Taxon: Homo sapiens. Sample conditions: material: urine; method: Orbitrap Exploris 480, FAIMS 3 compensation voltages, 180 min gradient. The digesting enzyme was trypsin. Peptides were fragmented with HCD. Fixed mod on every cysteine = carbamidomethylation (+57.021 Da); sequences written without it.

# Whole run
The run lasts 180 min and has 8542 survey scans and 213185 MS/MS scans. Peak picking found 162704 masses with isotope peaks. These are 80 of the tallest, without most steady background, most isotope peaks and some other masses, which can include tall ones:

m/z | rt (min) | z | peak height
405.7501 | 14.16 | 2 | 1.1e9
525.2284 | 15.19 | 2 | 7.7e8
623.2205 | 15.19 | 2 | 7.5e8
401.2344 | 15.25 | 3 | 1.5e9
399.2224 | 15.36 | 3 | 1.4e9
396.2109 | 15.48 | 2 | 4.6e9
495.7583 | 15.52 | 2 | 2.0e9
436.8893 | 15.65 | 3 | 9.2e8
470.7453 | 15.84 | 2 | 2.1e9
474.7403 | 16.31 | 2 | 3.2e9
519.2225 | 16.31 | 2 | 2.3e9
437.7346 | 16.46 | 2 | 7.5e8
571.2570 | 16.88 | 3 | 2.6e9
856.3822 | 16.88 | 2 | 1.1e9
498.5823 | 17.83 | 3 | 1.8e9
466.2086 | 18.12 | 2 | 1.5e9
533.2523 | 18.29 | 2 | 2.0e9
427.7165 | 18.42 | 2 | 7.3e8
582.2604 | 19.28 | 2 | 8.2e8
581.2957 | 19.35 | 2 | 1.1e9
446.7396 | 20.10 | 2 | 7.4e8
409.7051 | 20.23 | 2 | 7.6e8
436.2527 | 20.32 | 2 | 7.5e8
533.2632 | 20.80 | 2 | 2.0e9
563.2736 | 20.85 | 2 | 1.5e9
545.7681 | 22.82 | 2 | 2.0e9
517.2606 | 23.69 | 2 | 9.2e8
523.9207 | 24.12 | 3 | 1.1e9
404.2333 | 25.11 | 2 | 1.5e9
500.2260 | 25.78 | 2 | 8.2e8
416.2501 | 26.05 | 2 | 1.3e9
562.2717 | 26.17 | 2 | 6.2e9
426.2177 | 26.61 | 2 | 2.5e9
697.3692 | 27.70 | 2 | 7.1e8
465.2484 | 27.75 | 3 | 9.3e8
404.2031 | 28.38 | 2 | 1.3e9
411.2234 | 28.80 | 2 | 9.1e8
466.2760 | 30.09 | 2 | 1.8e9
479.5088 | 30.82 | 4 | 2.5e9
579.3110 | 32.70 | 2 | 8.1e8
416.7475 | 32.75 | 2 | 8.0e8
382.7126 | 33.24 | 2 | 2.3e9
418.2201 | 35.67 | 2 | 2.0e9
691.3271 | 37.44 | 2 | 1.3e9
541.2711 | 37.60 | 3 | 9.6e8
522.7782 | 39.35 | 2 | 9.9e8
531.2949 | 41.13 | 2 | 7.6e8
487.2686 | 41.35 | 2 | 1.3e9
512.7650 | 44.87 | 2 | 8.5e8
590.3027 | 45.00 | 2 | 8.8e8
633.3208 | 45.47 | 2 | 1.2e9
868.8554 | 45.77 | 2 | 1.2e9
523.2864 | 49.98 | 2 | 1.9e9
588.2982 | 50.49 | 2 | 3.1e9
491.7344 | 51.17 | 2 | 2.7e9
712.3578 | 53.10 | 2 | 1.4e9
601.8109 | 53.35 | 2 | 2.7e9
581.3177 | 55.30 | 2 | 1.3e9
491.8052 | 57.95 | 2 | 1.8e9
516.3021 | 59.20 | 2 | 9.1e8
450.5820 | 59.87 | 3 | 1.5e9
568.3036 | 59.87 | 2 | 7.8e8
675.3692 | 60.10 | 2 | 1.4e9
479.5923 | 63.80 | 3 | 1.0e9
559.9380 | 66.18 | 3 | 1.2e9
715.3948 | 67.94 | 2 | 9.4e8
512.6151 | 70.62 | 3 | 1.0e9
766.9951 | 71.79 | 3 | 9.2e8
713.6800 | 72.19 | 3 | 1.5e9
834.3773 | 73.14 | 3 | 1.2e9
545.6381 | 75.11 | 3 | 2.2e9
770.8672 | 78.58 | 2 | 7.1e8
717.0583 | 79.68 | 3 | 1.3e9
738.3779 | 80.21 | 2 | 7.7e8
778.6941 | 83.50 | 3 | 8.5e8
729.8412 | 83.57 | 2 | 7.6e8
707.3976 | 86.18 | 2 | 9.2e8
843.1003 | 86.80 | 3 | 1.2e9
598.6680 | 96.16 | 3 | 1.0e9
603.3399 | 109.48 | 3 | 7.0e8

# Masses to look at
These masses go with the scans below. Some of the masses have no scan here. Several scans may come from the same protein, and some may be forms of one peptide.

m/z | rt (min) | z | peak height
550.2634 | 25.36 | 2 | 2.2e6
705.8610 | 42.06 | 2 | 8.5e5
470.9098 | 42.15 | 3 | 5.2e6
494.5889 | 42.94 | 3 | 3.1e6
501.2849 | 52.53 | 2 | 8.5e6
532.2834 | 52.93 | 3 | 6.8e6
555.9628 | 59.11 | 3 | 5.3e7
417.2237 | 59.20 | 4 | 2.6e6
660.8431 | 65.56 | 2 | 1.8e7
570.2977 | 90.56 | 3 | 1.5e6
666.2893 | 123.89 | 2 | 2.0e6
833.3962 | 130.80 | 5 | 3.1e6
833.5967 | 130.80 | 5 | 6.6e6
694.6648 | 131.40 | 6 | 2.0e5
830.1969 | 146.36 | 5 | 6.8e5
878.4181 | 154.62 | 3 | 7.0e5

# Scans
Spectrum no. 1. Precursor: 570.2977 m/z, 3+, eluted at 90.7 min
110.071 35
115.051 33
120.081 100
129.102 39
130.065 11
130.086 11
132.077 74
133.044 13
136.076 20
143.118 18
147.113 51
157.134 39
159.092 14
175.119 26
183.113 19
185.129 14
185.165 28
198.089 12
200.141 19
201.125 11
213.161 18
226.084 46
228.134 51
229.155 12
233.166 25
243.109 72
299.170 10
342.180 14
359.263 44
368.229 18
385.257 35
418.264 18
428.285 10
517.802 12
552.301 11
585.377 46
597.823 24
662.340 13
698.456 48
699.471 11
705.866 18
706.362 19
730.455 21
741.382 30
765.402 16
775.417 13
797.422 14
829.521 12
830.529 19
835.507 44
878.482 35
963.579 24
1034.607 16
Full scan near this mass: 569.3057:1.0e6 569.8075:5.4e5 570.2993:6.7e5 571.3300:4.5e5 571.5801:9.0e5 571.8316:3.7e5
Interpretation: [Carbamyl]-ALASECAQHLSLPLR
Probability: 85%
Other candidates: none in contention
From: Peptidoglycan recognition protein 1 (PGLYRP1, O75594)
Fragment annotation: b2 = 228.134 | y6 = 698.456 | y5 = 585.377 | y7 = 835.507 | imm H = 110.071 | y3 = 385.257 | b1 = 115.051 | y13++ = 741.382 | y1 = 175.119 | y8 = 963.579 | y10++ = 597.823 | a2 = 200.141 | y12++ 13C = 706.362 | y12++ = 705.866 | y7++ = 418.264 | y3-NH3 = 368.229 | y9 = 1034.607 | imm C(cam) = 133.044 | y11++ = 662.340 | y9++ = 517.802 | b3 = 299.170

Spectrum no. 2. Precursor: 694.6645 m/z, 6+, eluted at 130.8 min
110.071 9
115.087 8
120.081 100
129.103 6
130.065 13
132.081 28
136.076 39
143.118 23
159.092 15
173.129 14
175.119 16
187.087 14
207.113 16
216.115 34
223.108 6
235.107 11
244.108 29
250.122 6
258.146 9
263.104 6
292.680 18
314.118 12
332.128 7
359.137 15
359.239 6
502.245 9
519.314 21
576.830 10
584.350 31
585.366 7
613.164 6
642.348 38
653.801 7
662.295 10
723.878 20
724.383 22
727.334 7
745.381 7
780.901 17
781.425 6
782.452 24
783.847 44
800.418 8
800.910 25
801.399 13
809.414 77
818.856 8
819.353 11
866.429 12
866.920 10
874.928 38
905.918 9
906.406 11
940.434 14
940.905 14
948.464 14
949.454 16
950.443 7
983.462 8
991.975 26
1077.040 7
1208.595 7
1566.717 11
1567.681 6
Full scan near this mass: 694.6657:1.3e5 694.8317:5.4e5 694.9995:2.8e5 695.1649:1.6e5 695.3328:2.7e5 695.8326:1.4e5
Interpretation: GWN[Deamidated]FTGAHSGHLWNPM[Oxidation]SIGISFMGNYMDRVPTPQAIR
Probability: 75%
Other candidates: GWNFTGAHSGHLWN[Deamidated]PM[Oxidation]SIGISFMGNYMDRVPTPQAIR - 5%; GWN[Deamidated]FTGAHSGHLWNP[Oxidation]MSIGISFMGNYMDRVPTPQAIR - 5%
The doubt is over which residue is modified.
From: Peptidoglycan recognition protein 1 (PGLYRP1, O75594)
Fragment annotation under the best match: imm F = 120.081 | y14++ = 809.414 | b14++ = 783.847 | imm Y = 136.076 | y11++ = 642.348 | y15++ = 874.928 | a2 = 216.115 | y5 = 584.350 | b2 = 244.108 | y17++ = 991.975 | y14-NH3++ = 800.910 | y7 = 782.452 | y12++ 13C = 724.383 | y9++ = 519.314 | y12++ = 723.878 | y5++ = 292.680 | y13++ = 780.901 | y1 = 175.119 | int. SF-CO = 207.113 | b3 = 359.137 | imm W = 159.092 | y16++ = 948.464 | b17-NH3++ = 940.905 | int. PM[Oxidation]S-H2O = 314.118 | y23+++ = 866.429 | b25+++ = 906.406 | int. SF = 235.107 | y10++ = 576.830 | int. MDRV = 502.245 | int. SIG = 258.146 | imm H = 110.071 | y14-H2O++ = 800.418 | y17-NH3++ = 983.462 | y19++ = 1077.040 | int. PM[Oxidation]S = 332.128 | y3 = 359.239 | int. N[Deamidated]F = 263.104

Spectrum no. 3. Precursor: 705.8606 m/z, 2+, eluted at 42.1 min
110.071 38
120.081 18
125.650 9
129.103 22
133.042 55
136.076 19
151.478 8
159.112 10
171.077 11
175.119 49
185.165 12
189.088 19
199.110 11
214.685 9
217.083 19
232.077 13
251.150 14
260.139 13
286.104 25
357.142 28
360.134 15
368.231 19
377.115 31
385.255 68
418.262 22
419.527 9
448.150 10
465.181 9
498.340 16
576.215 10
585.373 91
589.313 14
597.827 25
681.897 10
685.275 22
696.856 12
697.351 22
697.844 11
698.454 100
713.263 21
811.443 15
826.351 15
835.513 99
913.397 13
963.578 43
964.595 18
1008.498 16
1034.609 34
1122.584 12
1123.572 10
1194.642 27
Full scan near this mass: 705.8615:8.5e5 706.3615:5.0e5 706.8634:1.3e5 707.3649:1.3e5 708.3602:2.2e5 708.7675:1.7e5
Against scan 1, this peptide measures about 298.16 Da lighter. Shared peaks include that scan's y3, y5, y6, y7, y7++, y8, y9 and y10++.
Interpretation: SECAQHLSLPLR
Probability: 99%
Other candidates: none in contention
From: Peptidoglycan recognition protein 1 (PGLYRP1, O75594)
Fragment annotation: y6 = 698.454 | y7 = 835.513 | y5 = 585.373 | y3 = 385.255 | imm C(cam) = 133.042 | y1 = 175.119 | y8 = 963.578 | imm H = 110.071 | y9 = 1034.609 | b3 = 377.115 | b6++ = 357.142 | y10 = 1194.642 | y10++ = 597.827 | y7++ = 418.262 | a6 = 685.275 | p-NH3++ = 697.351 | b6 = 713.263 | b2 = 217.083 | a2 = 189.088 | y3-NH3 = 368.231 | y4 = 498.340 | int. CAQ = 360.134 | b7 = 826.351 | y10-NH3++ = 589.313 | int. HL = 251.150 | b8 = 913.397 | int. CA = 232.077 | p-H2O++ = 696.856 | b5 = 576.215 | b4 = 448.150

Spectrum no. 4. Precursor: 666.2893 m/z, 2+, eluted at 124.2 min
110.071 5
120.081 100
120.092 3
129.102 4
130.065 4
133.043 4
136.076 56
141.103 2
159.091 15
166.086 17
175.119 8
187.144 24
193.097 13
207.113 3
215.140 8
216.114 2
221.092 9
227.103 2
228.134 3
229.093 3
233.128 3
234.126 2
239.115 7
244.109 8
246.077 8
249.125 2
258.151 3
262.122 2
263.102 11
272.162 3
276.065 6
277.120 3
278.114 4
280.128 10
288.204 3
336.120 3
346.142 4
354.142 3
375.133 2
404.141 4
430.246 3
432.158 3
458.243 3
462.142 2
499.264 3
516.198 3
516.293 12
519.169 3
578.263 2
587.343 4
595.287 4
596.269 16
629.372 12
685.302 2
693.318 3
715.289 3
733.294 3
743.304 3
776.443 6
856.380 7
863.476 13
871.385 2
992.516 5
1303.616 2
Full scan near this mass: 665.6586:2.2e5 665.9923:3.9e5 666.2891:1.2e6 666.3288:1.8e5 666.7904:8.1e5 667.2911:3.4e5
Interpretation: TLGWCDVGYNF
Probability: 99%
Other candidates: none in contention
From: Peptidoglycan recognition protein 1 (PGLYRP1, O75594)
Fragment annotation: imm F = 120.081 | imm Y = 136.076 | a2 = 187.144 | y1 = 166.086 | imm W = 159.091 | int. GY-CO = 193.097 | y2-NH3 = 263.102 | y2 = 280.128 | int. GY = 221.092 | int. GW = 244.109 | b2 = 215.140 | int. CD = 276.065 | int. YN = 278.114 | imm C(cam) = 133.043 | int. GWC = 404.141 | b6 = 733.294 | b4 = 458.243 | a4 = 430.246 | int. GWCD = 519.169 | b6-H2O = 715.289 | int. CDVG = 432.158 | b3 = 272.162 | b8-H2O = 871.385 | int. CDV = 375.133 | int. GW-CO = 216.114 | int. WCD = 462.142

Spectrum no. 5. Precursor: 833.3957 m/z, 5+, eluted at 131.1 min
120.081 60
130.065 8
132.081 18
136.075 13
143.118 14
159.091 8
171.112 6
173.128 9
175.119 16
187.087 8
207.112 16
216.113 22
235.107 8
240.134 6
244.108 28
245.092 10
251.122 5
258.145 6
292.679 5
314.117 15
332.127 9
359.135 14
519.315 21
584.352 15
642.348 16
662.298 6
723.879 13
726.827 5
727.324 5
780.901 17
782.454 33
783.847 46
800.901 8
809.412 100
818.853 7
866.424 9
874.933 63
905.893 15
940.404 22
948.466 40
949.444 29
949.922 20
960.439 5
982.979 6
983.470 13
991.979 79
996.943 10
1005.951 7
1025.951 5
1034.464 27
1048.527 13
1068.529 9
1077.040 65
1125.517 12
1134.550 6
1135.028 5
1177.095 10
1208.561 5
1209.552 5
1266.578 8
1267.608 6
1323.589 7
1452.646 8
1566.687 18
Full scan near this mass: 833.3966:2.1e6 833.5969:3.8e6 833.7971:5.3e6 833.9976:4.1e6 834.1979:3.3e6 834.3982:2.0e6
Interpretation: GWN[Deamidated]FTGAHSGHLWNPM[Oxidation]SIGISFMGNYMDRVPTPQAIR
Probability: 90%
Other candidates: GWN[Deamidated]FTGAHSGHLWNP[Oxidation]MSIGISFMGNYMDRVPTPQAIR - 5%
The doubt is over which residue is modified.
From: Peptidoglycan recognition protein 1 (PGLYRP1, O75594)
Fragment annotation under the best match: y14++ = 809.412 | y17++ = 991.979 | y19++ = 1077.040 | y15++ = 874.933 | imm F = 120.081 | b14++ = 783.847 | y16++ = 948.466 | y7 = 782.454 | b2 = 244.108 | b19++ = 1034.464 | a2 = 216.113 | b17-H2O++ = 940.404 | y9++ = 519.315 | b14 = 1566.687 | y13++ = 780.901 | y1 = 175.119 | y11++ = 642.348 | int. SF-CO = 207.112 | y5 = 584.352 | int. PM[Oxidation]S-H2O = 314.117 | b16++ = 905.893 | int. IG-CO = 143.118 | b3 = 359.135 | y18++ = 1048.527 | imm Y = 136.075 | y12++ = 723.879 | y17-NH3++ = 983.470 | b21-H2O++ = 1125.517 | b18-H2O++ = 996.943 | y21++ = 1177.095 | y23+++ = 866.424 | int. PM[Oxidation]S = 332.127 | y19-NH3++ = 1068.529 | y14-NH3++ = 800.901 | b13 = 1452.646 | int. SF = 235.107 | imm W = 159.091 | b18++ = 1005.951 | int. SIG = 258.145 | int. SIG-H2O = 240.134 | int. IG = 171.112 | y17-H2O++ = 982.979 | b19-NH3++ = 1025.951 | y5++ = 292.679 | b13++ 13C = 727.324 | b13++ = 726.827

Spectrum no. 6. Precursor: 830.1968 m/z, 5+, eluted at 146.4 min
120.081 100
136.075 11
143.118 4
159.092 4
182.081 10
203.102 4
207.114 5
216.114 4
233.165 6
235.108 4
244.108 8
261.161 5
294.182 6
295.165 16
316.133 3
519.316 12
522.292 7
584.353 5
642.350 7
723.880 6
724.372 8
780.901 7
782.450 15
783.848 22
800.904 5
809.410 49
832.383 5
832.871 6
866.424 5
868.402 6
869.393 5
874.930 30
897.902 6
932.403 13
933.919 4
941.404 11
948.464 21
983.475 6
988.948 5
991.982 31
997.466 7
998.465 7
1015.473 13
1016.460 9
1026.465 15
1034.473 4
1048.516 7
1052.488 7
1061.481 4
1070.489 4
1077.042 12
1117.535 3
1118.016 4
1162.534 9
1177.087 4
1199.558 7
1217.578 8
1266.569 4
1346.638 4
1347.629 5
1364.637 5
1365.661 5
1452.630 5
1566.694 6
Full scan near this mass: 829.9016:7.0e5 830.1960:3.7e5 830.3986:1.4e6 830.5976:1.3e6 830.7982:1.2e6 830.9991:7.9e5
Compared with scan 5, this peptide measures about 15.99 Da lighter. Shared peaks include that scan's y13++, y14++, y15++, y16++, y17++, y18++, y19++ and y21++. Shifted by that mass, divided by the ion's charge: that scan's b16++ to 897.902, b19++ to 1026.465.
Interpretation: GWN[Deamidated]FTGAHSGHLWNPMSIGISFMGNYMDRVPTPQAIR
Probability: 80%
Other candidates: none in contention
From: Peptidoglycan recognition protein 1 (PGLYRP1, O75594), if the peptide is right
Fragment annotation: imm F = 120.081 | y14++ = 809.410 | y17++ = 991.982 | y15++ = 874.930 | b14++ = 783.848 | y16++ = 948.464 | y7 = 782.450 | b19++ = 1026.465 | b17-H2O++ = 932.403 | y9++ = 519.316 | y19++ = 1077.042 | imm Y = 136.075 | b17++ = 941.404 | b2 = 244.108 | y11++ = 642.350 | y13++ = 780.901 | y18++ = 1048.516 | b14 = 1566.694 | y12++ = 723.880 | b16++ = 897.902 | y17-NH3++ = 983.475 | int. SF-CO = 207.114 | b15++ = 832.383 | b18-H2O++ = 988.948 | y14-NH3++ = 800.904 | y5 = 584.353 | y15-NH3++ = 866.424 | b13 = 1452.630 | int. SF = 235.108 | b12 = 1266.569 | y21++ = 1177.087 | a2 = 216.114 | b21-NH3++ = 1118.016 | imm W = 159.092 | int. PMS = 316.133 | b21-H2O++ = 1117.535

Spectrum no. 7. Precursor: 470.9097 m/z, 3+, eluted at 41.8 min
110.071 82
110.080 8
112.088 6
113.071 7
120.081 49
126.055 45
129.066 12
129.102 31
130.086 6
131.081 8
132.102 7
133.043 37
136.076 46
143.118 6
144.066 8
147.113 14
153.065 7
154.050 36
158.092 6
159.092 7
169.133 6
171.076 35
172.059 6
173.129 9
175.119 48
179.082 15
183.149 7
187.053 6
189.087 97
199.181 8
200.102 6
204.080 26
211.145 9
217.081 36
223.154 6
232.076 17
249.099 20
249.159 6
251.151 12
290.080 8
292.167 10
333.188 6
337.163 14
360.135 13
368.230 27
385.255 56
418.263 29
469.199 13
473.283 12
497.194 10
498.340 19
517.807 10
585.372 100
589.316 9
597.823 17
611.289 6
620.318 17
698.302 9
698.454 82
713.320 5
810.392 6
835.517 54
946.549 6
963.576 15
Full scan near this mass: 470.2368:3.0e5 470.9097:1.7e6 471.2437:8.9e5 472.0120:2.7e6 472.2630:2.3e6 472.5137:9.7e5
Same neutral mass as scan 3, in a different charge state and at about the same time. Shared peaks include that scan's y3, y4, y5, y6, y7, y7++, y8 and y10++.
Interpretation: SECAQHLSLPLR
Probability: 99%
Other candidates: none in contention
From: Peptidoglycan recognition protein 1 (PGLYRP1, O75594)
Fragment annotation: y5 = 585.372 | a2 = 189.087 | y6 = 698.454 | imm H = 110.071 | y3 = 385.255 | y7 = 835.517 | y1 = 175.119 | imm C(cam) = 133.043 | b2 = 217.081 | y7++ = 418.263 | y3-NH3 = 368.230 | int. CA-CO = 204.080 | y4 = 498.340 | y10++ = 597.823 | int. CA = 232.076 | y8 = 963.576 | int. AQH = 337.163 | int. CAQ = 360.135 | y8-H2O++ = 473.283 | int. HL = 251.151 | int. CAQH = 497.194 | y9++ = 517.807 | int. LP = 211.145 | y10-NH3++ = 589.316 | int. EC = 290.080 | int. LP-CO = 183.149 | y1-NH3 = 158.092 | int. HL-CO = 223.154 | imm R-NH3 = 112.088 | y8-NH3 = 946.549 | int. AQ = 200.102

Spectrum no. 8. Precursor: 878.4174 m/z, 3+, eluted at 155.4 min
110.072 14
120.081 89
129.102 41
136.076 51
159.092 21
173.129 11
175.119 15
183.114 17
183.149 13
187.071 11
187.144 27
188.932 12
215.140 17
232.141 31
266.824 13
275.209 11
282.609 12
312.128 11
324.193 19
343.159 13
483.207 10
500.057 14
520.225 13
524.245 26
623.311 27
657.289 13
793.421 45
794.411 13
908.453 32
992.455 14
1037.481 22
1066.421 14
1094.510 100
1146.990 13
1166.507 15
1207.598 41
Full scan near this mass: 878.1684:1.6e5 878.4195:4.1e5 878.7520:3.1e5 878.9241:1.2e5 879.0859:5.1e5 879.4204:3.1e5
Interpretation: TLGWCDVGYNFLIGEDGLVYEGR
Probability: 99%
Other candidates: none in contention
From: Peptidoglycan recognition protein 1 (PGLYRP1, O75594)
Fragment annotation: y10 = 1094.510 | imm F = 120.081 | imm Y = 136.076 | y7 = 793.421 | y11 = 1207.598 | y8 = 908.453 | y2 = 232.141 | y5 = 623.311 | a2 = 187.144 | y4 = 524.245 | y9 = 1037.481 | imm W = 159.092 | b2 = 215.140 | y1 = 175.119 | b10 = 1166.507 | int. GE = 187.071

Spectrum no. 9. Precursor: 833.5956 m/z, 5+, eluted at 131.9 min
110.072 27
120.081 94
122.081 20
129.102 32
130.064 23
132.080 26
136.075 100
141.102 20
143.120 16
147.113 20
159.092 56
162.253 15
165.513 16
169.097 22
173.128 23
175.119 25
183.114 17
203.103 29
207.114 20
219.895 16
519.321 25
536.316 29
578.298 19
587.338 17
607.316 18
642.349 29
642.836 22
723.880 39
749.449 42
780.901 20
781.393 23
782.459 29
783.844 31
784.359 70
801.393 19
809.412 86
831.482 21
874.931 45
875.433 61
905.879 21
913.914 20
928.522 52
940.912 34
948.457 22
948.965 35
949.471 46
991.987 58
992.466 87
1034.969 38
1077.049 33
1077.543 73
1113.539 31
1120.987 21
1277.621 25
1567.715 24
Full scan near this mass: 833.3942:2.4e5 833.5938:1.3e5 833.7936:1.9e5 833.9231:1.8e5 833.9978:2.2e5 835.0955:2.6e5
Interpretation: GWN[Deamidated]FTGAHSGHLWNPM[Oxidation]SIGISFMGNYMDRVPTPQAIR picked at isotope +1
Probability: 45%
Other candidates: GWNFTGAHSGHLWN[Deamidated]PM[Oxidation]SIGISFMGNYMDRVPTPQAIR picked at isotope +1 - 40%
From: Peptidoglycan recognition protein 1 (PGLYRP1, O75594)
Fragment annotation under the best match: imm Y = 136.075 | imm F = 120.081 | y14++ = 809.412 | y19++ 13C = 1077.543 | y15++ 13C = 875.433 | y17++ = 991.987 | imm W = 159.092 | y16++ 13C2 = 949.471 | y15++ = 874.931 | y12++ = 723.880 | y16++ 13C = 948.965 | b17-NH3++ = 940.912 | y19++ = 1077.049 | b14++ = 783.844 | y7 = 782.459 | y11++ = 642.349 | imm H = 110.072 | y1 = 175.119 | y9++ = 519.321 | y16++ = 948.457 | b16++ = 905.879 | y13++ = 780.901

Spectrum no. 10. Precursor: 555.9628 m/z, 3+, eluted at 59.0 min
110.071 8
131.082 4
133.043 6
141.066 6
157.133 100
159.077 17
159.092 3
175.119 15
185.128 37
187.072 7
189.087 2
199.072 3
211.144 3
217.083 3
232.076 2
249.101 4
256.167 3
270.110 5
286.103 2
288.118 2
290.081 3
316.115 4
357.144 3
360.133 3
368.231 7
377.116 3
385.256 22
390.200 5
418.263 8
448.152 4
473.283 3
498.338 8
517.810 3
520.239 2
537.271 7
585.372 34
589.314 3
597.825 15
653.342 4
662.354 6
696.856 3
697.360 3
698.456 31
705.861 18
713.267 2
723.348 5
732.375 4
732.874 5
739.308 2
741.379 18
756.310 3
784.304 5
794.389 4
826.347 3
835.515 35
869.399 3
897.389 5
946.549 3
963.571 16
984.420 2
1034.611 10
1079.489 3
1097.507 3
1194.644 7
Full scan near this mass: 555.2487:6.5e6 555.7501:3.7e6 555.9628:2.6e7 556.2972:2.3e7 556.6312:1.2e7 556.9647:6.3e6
Relative to scan 1, this peptide measures about 43.00 Da lighter. The peaks in common include scan 1's y7, y7++, y8, y9, y9++, y10++, y12++ and y13++. Shifted by that mass: that scan's b2 to 185.128, b3 to 256.167.
Interpretation: ALASECAQHLSLPLR
Probability: 99%
Other candidates: none in contention
From: Peptidoglycan recognition protein 1 (PGLYRP1, O75594)
Fragment annotation: a2 = 157.133 | b2 = 185.128 | y7 = 835.515 | y5 = 585.372 | y6 = 698.456 | y3 = 385.256 | y13++ = 741.379 | y12++ = 705.861 | int. AS = 159.077 | y8 = 963.571 | y1 = 175.119 | y10++ = 597.825 | y9 = 1034.611 | y4 = 498.338 | imm H = 110.071 | y7++ = 418.263 | y3-NH3 = 368.231 | y10 = 1194.644 | imm C(cam) = 133.043 | int. AS-H2O = 141.066 | int. ASE-H2O = 270.110 | y13-NH3++ = 732.874 | y11-H2O++ = 653.342 | y13-H2O++ = 732.375 | int. ASEC = 448.152 | int. AS-CO = 131.082 | int. CAQ = 360.133 | int. SEC = 377.116 | y12-H2O++ 13C = 697.360 | y8-NH3 = 946.549 | int. LP = 211.144 | int. SE = 217.083 | y12-H2O++ = 696.856 | y10-NH3++ = 589.314 | b3 = 256.167 | int. SE-H2O = 199.072 | y8-H2O++ = 473.283 | int. EC = 290.081 | y9++ = 517.810 | int. SE-CO = 189.087 | int. CA = 232.076 | int. ASE = 288.118

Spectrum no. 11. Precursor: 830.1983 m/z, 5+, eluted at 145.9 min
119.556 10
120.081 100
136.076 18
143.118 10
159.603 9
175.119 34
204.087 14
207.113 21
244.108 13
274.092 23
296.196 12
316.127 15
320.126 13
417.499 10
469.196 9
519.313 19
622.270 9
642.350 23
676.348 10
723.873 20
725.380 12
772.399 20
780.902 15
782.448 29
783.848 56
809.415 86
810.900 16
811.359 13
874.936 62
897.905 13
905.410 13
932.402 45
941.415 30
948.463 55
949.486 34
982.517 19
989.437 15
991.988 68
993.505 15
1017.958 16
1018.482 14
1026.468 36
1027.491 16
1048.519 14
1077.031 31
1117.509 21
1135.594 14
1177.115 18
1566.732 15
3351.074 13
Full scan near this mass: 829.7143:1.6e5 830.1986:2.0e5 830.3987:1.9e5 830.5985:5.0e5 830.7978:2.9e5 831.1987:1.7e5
Interpretation: GWN[Deamidated]FTGAHSGHLWNPMSIGISFMGNYMDRVPTPQAIR
Probability: 40%
Other candidates: GWNFTGAHSGHLWN[Deamidated]PMSIGISFMGNYMDRVPTPQAIR - 40%
The doubt is over which residue is modified.
From: Peptidoglycan recognition protein 1 (PGLYRP1, O75594), if the peptide is right
Fragment annotation under the best match: imm F = 120.081 | y14++ = 809.415 | y17++ = 991.988 | y15++ = 874.936 | b14++ = 783.848 | y16++ = 948.463 | b17-H2O++ = 932.402 | b19++ = 1026.468 | y1 = 175.119 | y19++ = 1077.031 | b17++ = 941.415 | y7 = 782.448 | y11++ = 642.350 | b21-H2O++ = 1117.509 | y13-NH3++ = 772.399 | y12++ = 723.873 | y9++ = 519.313 | imm Y = 136.076 | y21++ = 1177.115 | b19-NH3++ = 1017.958 | y13++ = 780.902 | b18-NH3++ = 989.437 | y18++ = 1048.519 | b16++ = 897.905 | b2 = 244.108

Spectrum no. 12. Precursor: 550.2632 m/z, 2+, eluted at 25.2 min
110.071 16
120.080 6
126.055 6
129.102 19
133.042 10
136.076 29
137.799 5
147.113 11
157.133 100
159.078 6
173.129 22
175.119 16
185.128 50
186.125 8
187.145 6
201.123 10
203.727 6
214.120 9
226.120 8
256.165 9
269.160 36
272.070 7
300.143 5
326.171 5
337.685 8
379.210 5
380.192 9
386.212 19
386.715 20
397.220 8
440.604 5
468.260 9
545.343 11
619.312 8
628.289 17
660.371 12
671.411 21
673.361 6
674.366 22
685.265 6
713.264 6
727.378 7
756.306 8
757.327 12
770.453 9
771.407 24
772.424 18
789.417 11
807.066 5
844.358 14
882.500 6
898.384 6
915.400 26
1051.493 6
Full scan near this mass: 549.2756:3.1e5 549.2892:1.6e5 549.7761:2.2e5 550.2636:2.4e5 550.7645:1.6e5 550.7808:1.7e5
Relative to scan 10, this peptide measures about 566.35 Da lighter. Recurring here: that scan's b2 and b3. Shifted by that mass: that scan's y7 to 269.160 (y2 here), y8 to 397.220 (y3 here), y9 to 468.260 (y4 here), y10 to 628.289 (y5 here).
Interpretation: ALASECAQHL
Probability: 99%
Other candidates: none in contention
From: Peptidoglycan recognition protein 1 (PGLYRP1, O75594)
Fragment annotation: a2 = 157.133 | b2 = 185.128 | y2 = 269.160 | y8 = 915.400 | y5 = 628.289 | imm H = 110.071 | y7 = 844.358 | y6 = 757.327 | imm C(cam) = 133.042 | b3 = 256.165 | y3-NH3 = 380.192 | y4 = 468.260 | y3 = 397.220 | int. AS = 159.078 | y8-NH3 = 898.384 | y3-H2O = 379.210

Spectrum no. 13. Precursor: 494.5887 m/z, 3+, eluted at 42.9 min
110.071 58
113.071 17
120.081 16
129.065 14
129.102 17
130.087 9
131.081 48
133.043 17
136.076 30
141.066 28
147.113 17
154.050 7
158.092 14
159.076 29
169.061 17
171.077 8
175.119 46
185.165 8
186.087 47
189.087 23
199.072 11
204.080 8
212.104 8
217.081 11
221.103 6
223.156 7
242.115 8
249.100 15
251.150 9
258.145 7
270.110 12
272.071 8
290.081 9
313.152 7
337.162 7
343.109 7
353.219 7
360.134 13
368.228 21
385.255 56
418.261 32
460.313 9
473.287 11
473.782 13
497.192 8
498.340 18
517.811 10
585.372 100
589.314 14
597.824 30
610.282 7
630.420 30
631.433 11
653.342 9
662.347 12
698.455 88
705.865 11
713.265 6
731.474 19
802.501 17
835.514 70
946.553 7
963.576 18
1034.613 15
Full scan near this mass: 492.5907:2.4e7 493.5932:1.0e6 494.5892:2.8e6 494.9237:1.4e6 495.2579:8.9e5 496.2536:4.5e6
Relative to scan 7, the neutral mass is about 71.04 Da heavier. The peaks in common include that scan's y4, y5, y6, y7, y7++, y8, y9++ and y10++.
Interpretation: ASECAQHLSLPLR
Probability: 99%
Other candidates: none in contention
From: Peptidoglycan recognition protein 1 (PGLYRP1, O75594)
Fragment annotation: y5 = 585.372 | y6 = 698.455 | y7 = 835.514 | imm H = 110.071 | y3 = 385.255 | a2 = 131.081 | y1 = 175.119 | y7++ = 418.261 | y10++ = 597.824 | b2 = 159.076 | b2-H2O = 141.066 | int. SE-CO = 189.087 | y3-NH3 = 368.228 | y4 = 498.340 | y8 = 963.576 | imm C(cam) = 133.043 | y9 = 1034.613 | y1-NH3 = 158.092 | y10-NH3++ = 589.314 | int. CAQ = 360.134 | y8-NH3++ = 473.782 | y11++ = 662.347 | b3-H2O = 270.110 | int. SE = 217.081 | y8-H2O++ = 473.287 | y12++ = 705.865 | int. SE-H2O = 199.072 | y9++ = 517.811 | int. HL = 251.150 | int. EC = 290.081 | y11-H2O++ = 653.342 | int. CAQH = 497.192 | int. EC-H2O = 272.071 | int. HL-CO = 223.156 | int. AQH = 337.162 | y8-NH3 = 946.553

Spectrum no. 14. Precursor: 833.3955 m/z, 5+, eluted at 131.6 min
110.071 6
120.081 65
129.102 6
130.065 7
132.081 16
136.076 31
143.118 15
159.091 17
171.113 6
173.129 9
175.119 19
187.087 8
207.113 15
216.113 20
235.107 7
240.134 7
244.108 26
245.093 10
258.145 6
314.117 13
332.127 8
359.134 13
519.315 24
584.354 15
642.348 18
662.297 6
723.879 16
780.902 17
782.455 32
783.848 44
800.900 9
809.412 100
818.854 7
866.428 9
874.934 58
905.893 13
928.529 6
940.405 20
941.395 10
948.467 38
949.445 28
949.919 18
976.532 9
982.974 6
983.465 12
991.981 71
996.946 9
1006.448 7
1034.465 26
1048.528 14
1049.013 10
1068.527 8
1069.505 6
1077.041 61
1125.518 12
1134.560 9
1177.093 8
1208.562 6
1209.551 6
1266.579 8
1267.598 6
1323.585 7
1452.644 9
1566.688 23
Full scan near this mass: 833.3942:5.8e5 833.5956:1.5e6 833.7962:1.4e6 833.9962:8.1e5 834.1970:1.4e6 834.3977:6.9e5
The same precursor as scan 5. Recurring here: scan 5's y14++, y15++, y16++, y17++, y18++, y19++, y21++ and y23+++.
Interpretation: GWN[Deamidated]FTGAHSGHLWNPM[Oxidation]SIGISFMGNYMDRVPTPQAIR
Probability: 90%
Other candidates: GWN[Deamidated]FTGAHSGHLWNP[Oxidation]MSIGISFMGNYMDRVPTPQAIR - 5%
The doubt is over which residue is modified.
From: Peptidoglycan recognition protein 1 (PGLYRP1, O75594)
Fragment annotation under the best match: y14++ = 809.412 | y17++ = 991.981 | imm F = 120.081 | y19++ = 1077.041 | y15++ = 874.934 | b14++ = 783.848 | y16++ = 948.467 | y7 = 782.455 | imm Y = 136.076 | b19++ = 1034.465 | b2 = 244.108 | y9++ = 519.315 | b14 = 1566.688 | a2 = 216.113 | b17-H2O++ = 940.405 | y1 = 175.119 | y11++ = 642.348 | imm W = 159.091 | y13++ = 780.902 | y12++ = 723.879 | y5 = 584.354 | int. SF-CO = 207.113 | int. IG-CO = 143.118 | y18++ = 1048.528 | b16++ = 905.893 | int. PM[Oxidation]S-H2O = 314.117 | b3 = 359.134 | y17-NH3++ = 983.465 | b21-H2O++ = 1125.518 | b9-H2O = 941.395 | b18-H2O++ = 996.946 | y23+++ = 866.428 | b13 = 1452.644 | y14-NH3++ = 800.900 | y19-NH3++ = 1068.527 | y21++ = 1177.093 | int. PM[Oxidation]S = 332.127 | int. SF = 235.107 | int. SIG-H2O = 240.134 | int. SIG = 258.145 | imm H = 110.071 | y17-H2O++ = 982.974 | int. IG = 171.113

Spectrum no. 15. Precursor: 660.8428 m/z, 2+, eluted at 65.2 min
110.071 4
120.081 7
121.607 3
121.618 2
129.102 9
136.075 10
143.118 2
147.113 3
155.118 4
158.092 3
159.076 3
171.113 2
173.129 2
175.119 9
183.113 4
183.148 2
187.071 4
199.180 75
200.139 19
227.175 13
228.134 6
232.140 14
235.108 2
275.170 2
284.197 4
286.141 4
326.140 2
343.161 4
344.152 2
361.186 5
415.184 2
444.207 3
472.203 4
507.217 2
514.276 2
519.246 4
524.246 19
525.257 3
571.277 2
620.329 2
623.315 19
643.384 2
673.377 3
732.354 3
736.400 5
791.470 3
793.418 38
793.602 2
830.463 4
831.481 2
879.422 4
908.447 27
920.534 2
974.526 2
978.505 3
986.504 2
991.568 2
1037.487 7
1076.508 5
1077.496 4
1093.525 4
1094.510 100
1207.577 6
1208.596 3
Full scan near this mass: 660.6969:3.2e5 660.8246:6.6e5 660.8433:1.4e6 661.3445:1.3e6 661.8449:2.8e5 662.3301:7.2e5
Relative to scan 8, this peptide measures about 1312.56 Da lighter. Shared peaks include that scan's y1, y2, y4, y5, y7, y8, y9 and y10.
Interpretation: LIGEDGLVYEGR
Probability: 99%
Other candidates: none in contention
From: Peptidoglycan recognition protein 1 (PGLYRP1, O75594)
Fragment annotation: y10 = 1094.510 | a2 = 199.180 | y7 = 793.418 | y8 = 908.447 | y5 = 623.315 | y4 = 524.246 | y2 = 232.140 | b2 = 227.175 | imm Y = 136.075 | y1 = 175.119 | y9 = 1037.487 | y6 = 736.400 | y3 = 361.186 | y10-H2O = 1076.508 | int. GE = 187.071 | y9++ = 519.246 | b3 = 284.197 | int. DGL = 286.141 | y1-NH3 = 158.092 | int. GE-CO = 159.076 | y3-NH3 = 344.152 | y4-NH3 = 507.217 | int. IG = 171.113 | int. IGED = 415.184 | int. IG-CO = 143.118

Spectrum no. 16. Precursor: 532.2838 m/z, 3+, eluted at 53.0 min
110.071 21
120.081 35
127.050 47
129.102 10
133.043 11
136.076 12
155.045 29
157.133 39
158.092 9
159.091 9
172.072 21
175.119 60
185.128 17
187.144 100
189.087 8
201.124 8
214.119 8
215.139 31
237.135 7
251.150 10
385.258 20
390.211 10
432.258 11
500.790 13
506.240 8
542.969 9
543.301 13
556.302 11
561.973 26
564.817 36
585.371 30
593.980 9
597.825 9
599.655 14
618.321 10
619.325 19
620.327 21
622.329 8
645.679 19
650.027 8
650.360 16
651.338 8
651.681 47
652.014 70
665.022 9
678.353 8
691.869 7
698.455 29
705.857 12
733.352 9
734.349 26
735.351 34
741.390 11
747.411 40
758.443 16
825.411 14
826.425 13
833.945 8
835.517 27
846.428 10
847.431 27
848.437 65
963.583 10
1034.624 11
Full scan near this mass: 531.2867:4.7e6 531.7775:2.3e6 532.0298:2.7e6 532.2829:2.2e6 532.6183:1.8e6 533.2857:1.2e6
Compared with scan 10, this peptide measures about 71.04 Da lighter. Shared peaks include that scan's y5, y6, y7, y8, y9, y10++, y12++ and y13++. Moved by the same mass: that scan's b3 to 185.128 (b2 here).
Interpretation: LASECAQHLSLPLR
Probability: 99%
Other candidates: none in contention
From: Peptidoglycan recognition protein 1 (PGLYRP1, O75594)
Fragment annotation: y1 = 175.119 | a2 = 157.133 | y5 = 585.371 | y6 = 698.455 | y7 = 835.517 | imm H = 110.071 | y3 = 385.258 | b2 = 185.128 | y12++ = 705.857 | y9 = 1034.624 | imm C(cam) = 133.043 | y13++ = 741.390 | y8 = 963.583 | y1-NH3 = 158.092 | y10++ = 597.825

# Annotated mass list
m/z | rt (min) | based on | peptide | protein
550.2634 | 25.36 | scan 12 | ALASECAQHL | PGLYRP1
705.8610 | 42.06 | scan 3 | SECAQHLSLPLR | PGLYRP1
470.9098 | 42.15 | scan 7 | SECAQHLSLPLR | PGLYRP1
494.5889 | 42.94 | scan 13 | ASECAQHLSLPLR | PGLYRP1
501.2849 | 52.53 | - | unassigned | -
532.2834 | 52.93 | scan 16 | LASECAQHLSLPLR | PGLYRP1
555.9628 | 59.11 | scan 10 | ALASECAQHLSLPLR | PGLYRP1
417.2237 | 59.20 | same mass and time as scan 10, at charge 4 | ALASECAQHLSLPLR | PGLYRP1
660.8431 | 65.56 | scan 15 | LIGEDGLVYEGR | PGLYRP1
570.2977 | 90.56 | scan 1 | [Carbamyl]-ALASECAQHLSLPLR | PGLYRP1
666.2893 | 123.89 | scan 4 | TLGWCDVGYNF | PGLYRP1
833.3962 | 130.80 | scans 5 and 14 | GWN[Deamidated]FTGAHSGHLWNPM[Oxidation]SIGISFMGNYMDRVPTPQAIR (site uncertain) | PGLYRP1
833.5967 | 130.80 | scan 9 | GWN[Deamidated]FTGAHSGHLWNPM[Oxidation]SIGISFMGNYMDRVPTPQAIR picked at isotope +1 (uncertain) | PGLYRP1
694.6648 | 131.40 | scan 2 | GWN[Deamidated]FTGAHSGHLWNPM[Oxidation]SIGISFMGNYMDRVPTPQAIR (site uncertain) | PGLYRP1
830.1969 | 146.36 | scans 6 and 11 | GWN[Deamidated]FTGAHSGHLWNPMSIGISFMGNYMDRVPTPQAIR (uncertain) | PGLYRP1, if the peptide is right
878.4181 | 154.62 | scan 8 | TLGWCDVGYNFLIGEDGLVYEGR | PGLYRP1

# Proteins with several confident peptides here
- Scans 1, 2, 3, 4, 5, 7, 8, 9, 10, 12, 13, 14, 15 and 16: 9 peptides of Peptidoglycan recognition protein 1 (PGLYRP1, O75594). These scans cover residues 41-55 and 87-146 of its 196 residues. Scans 6 and 11 may belong here too.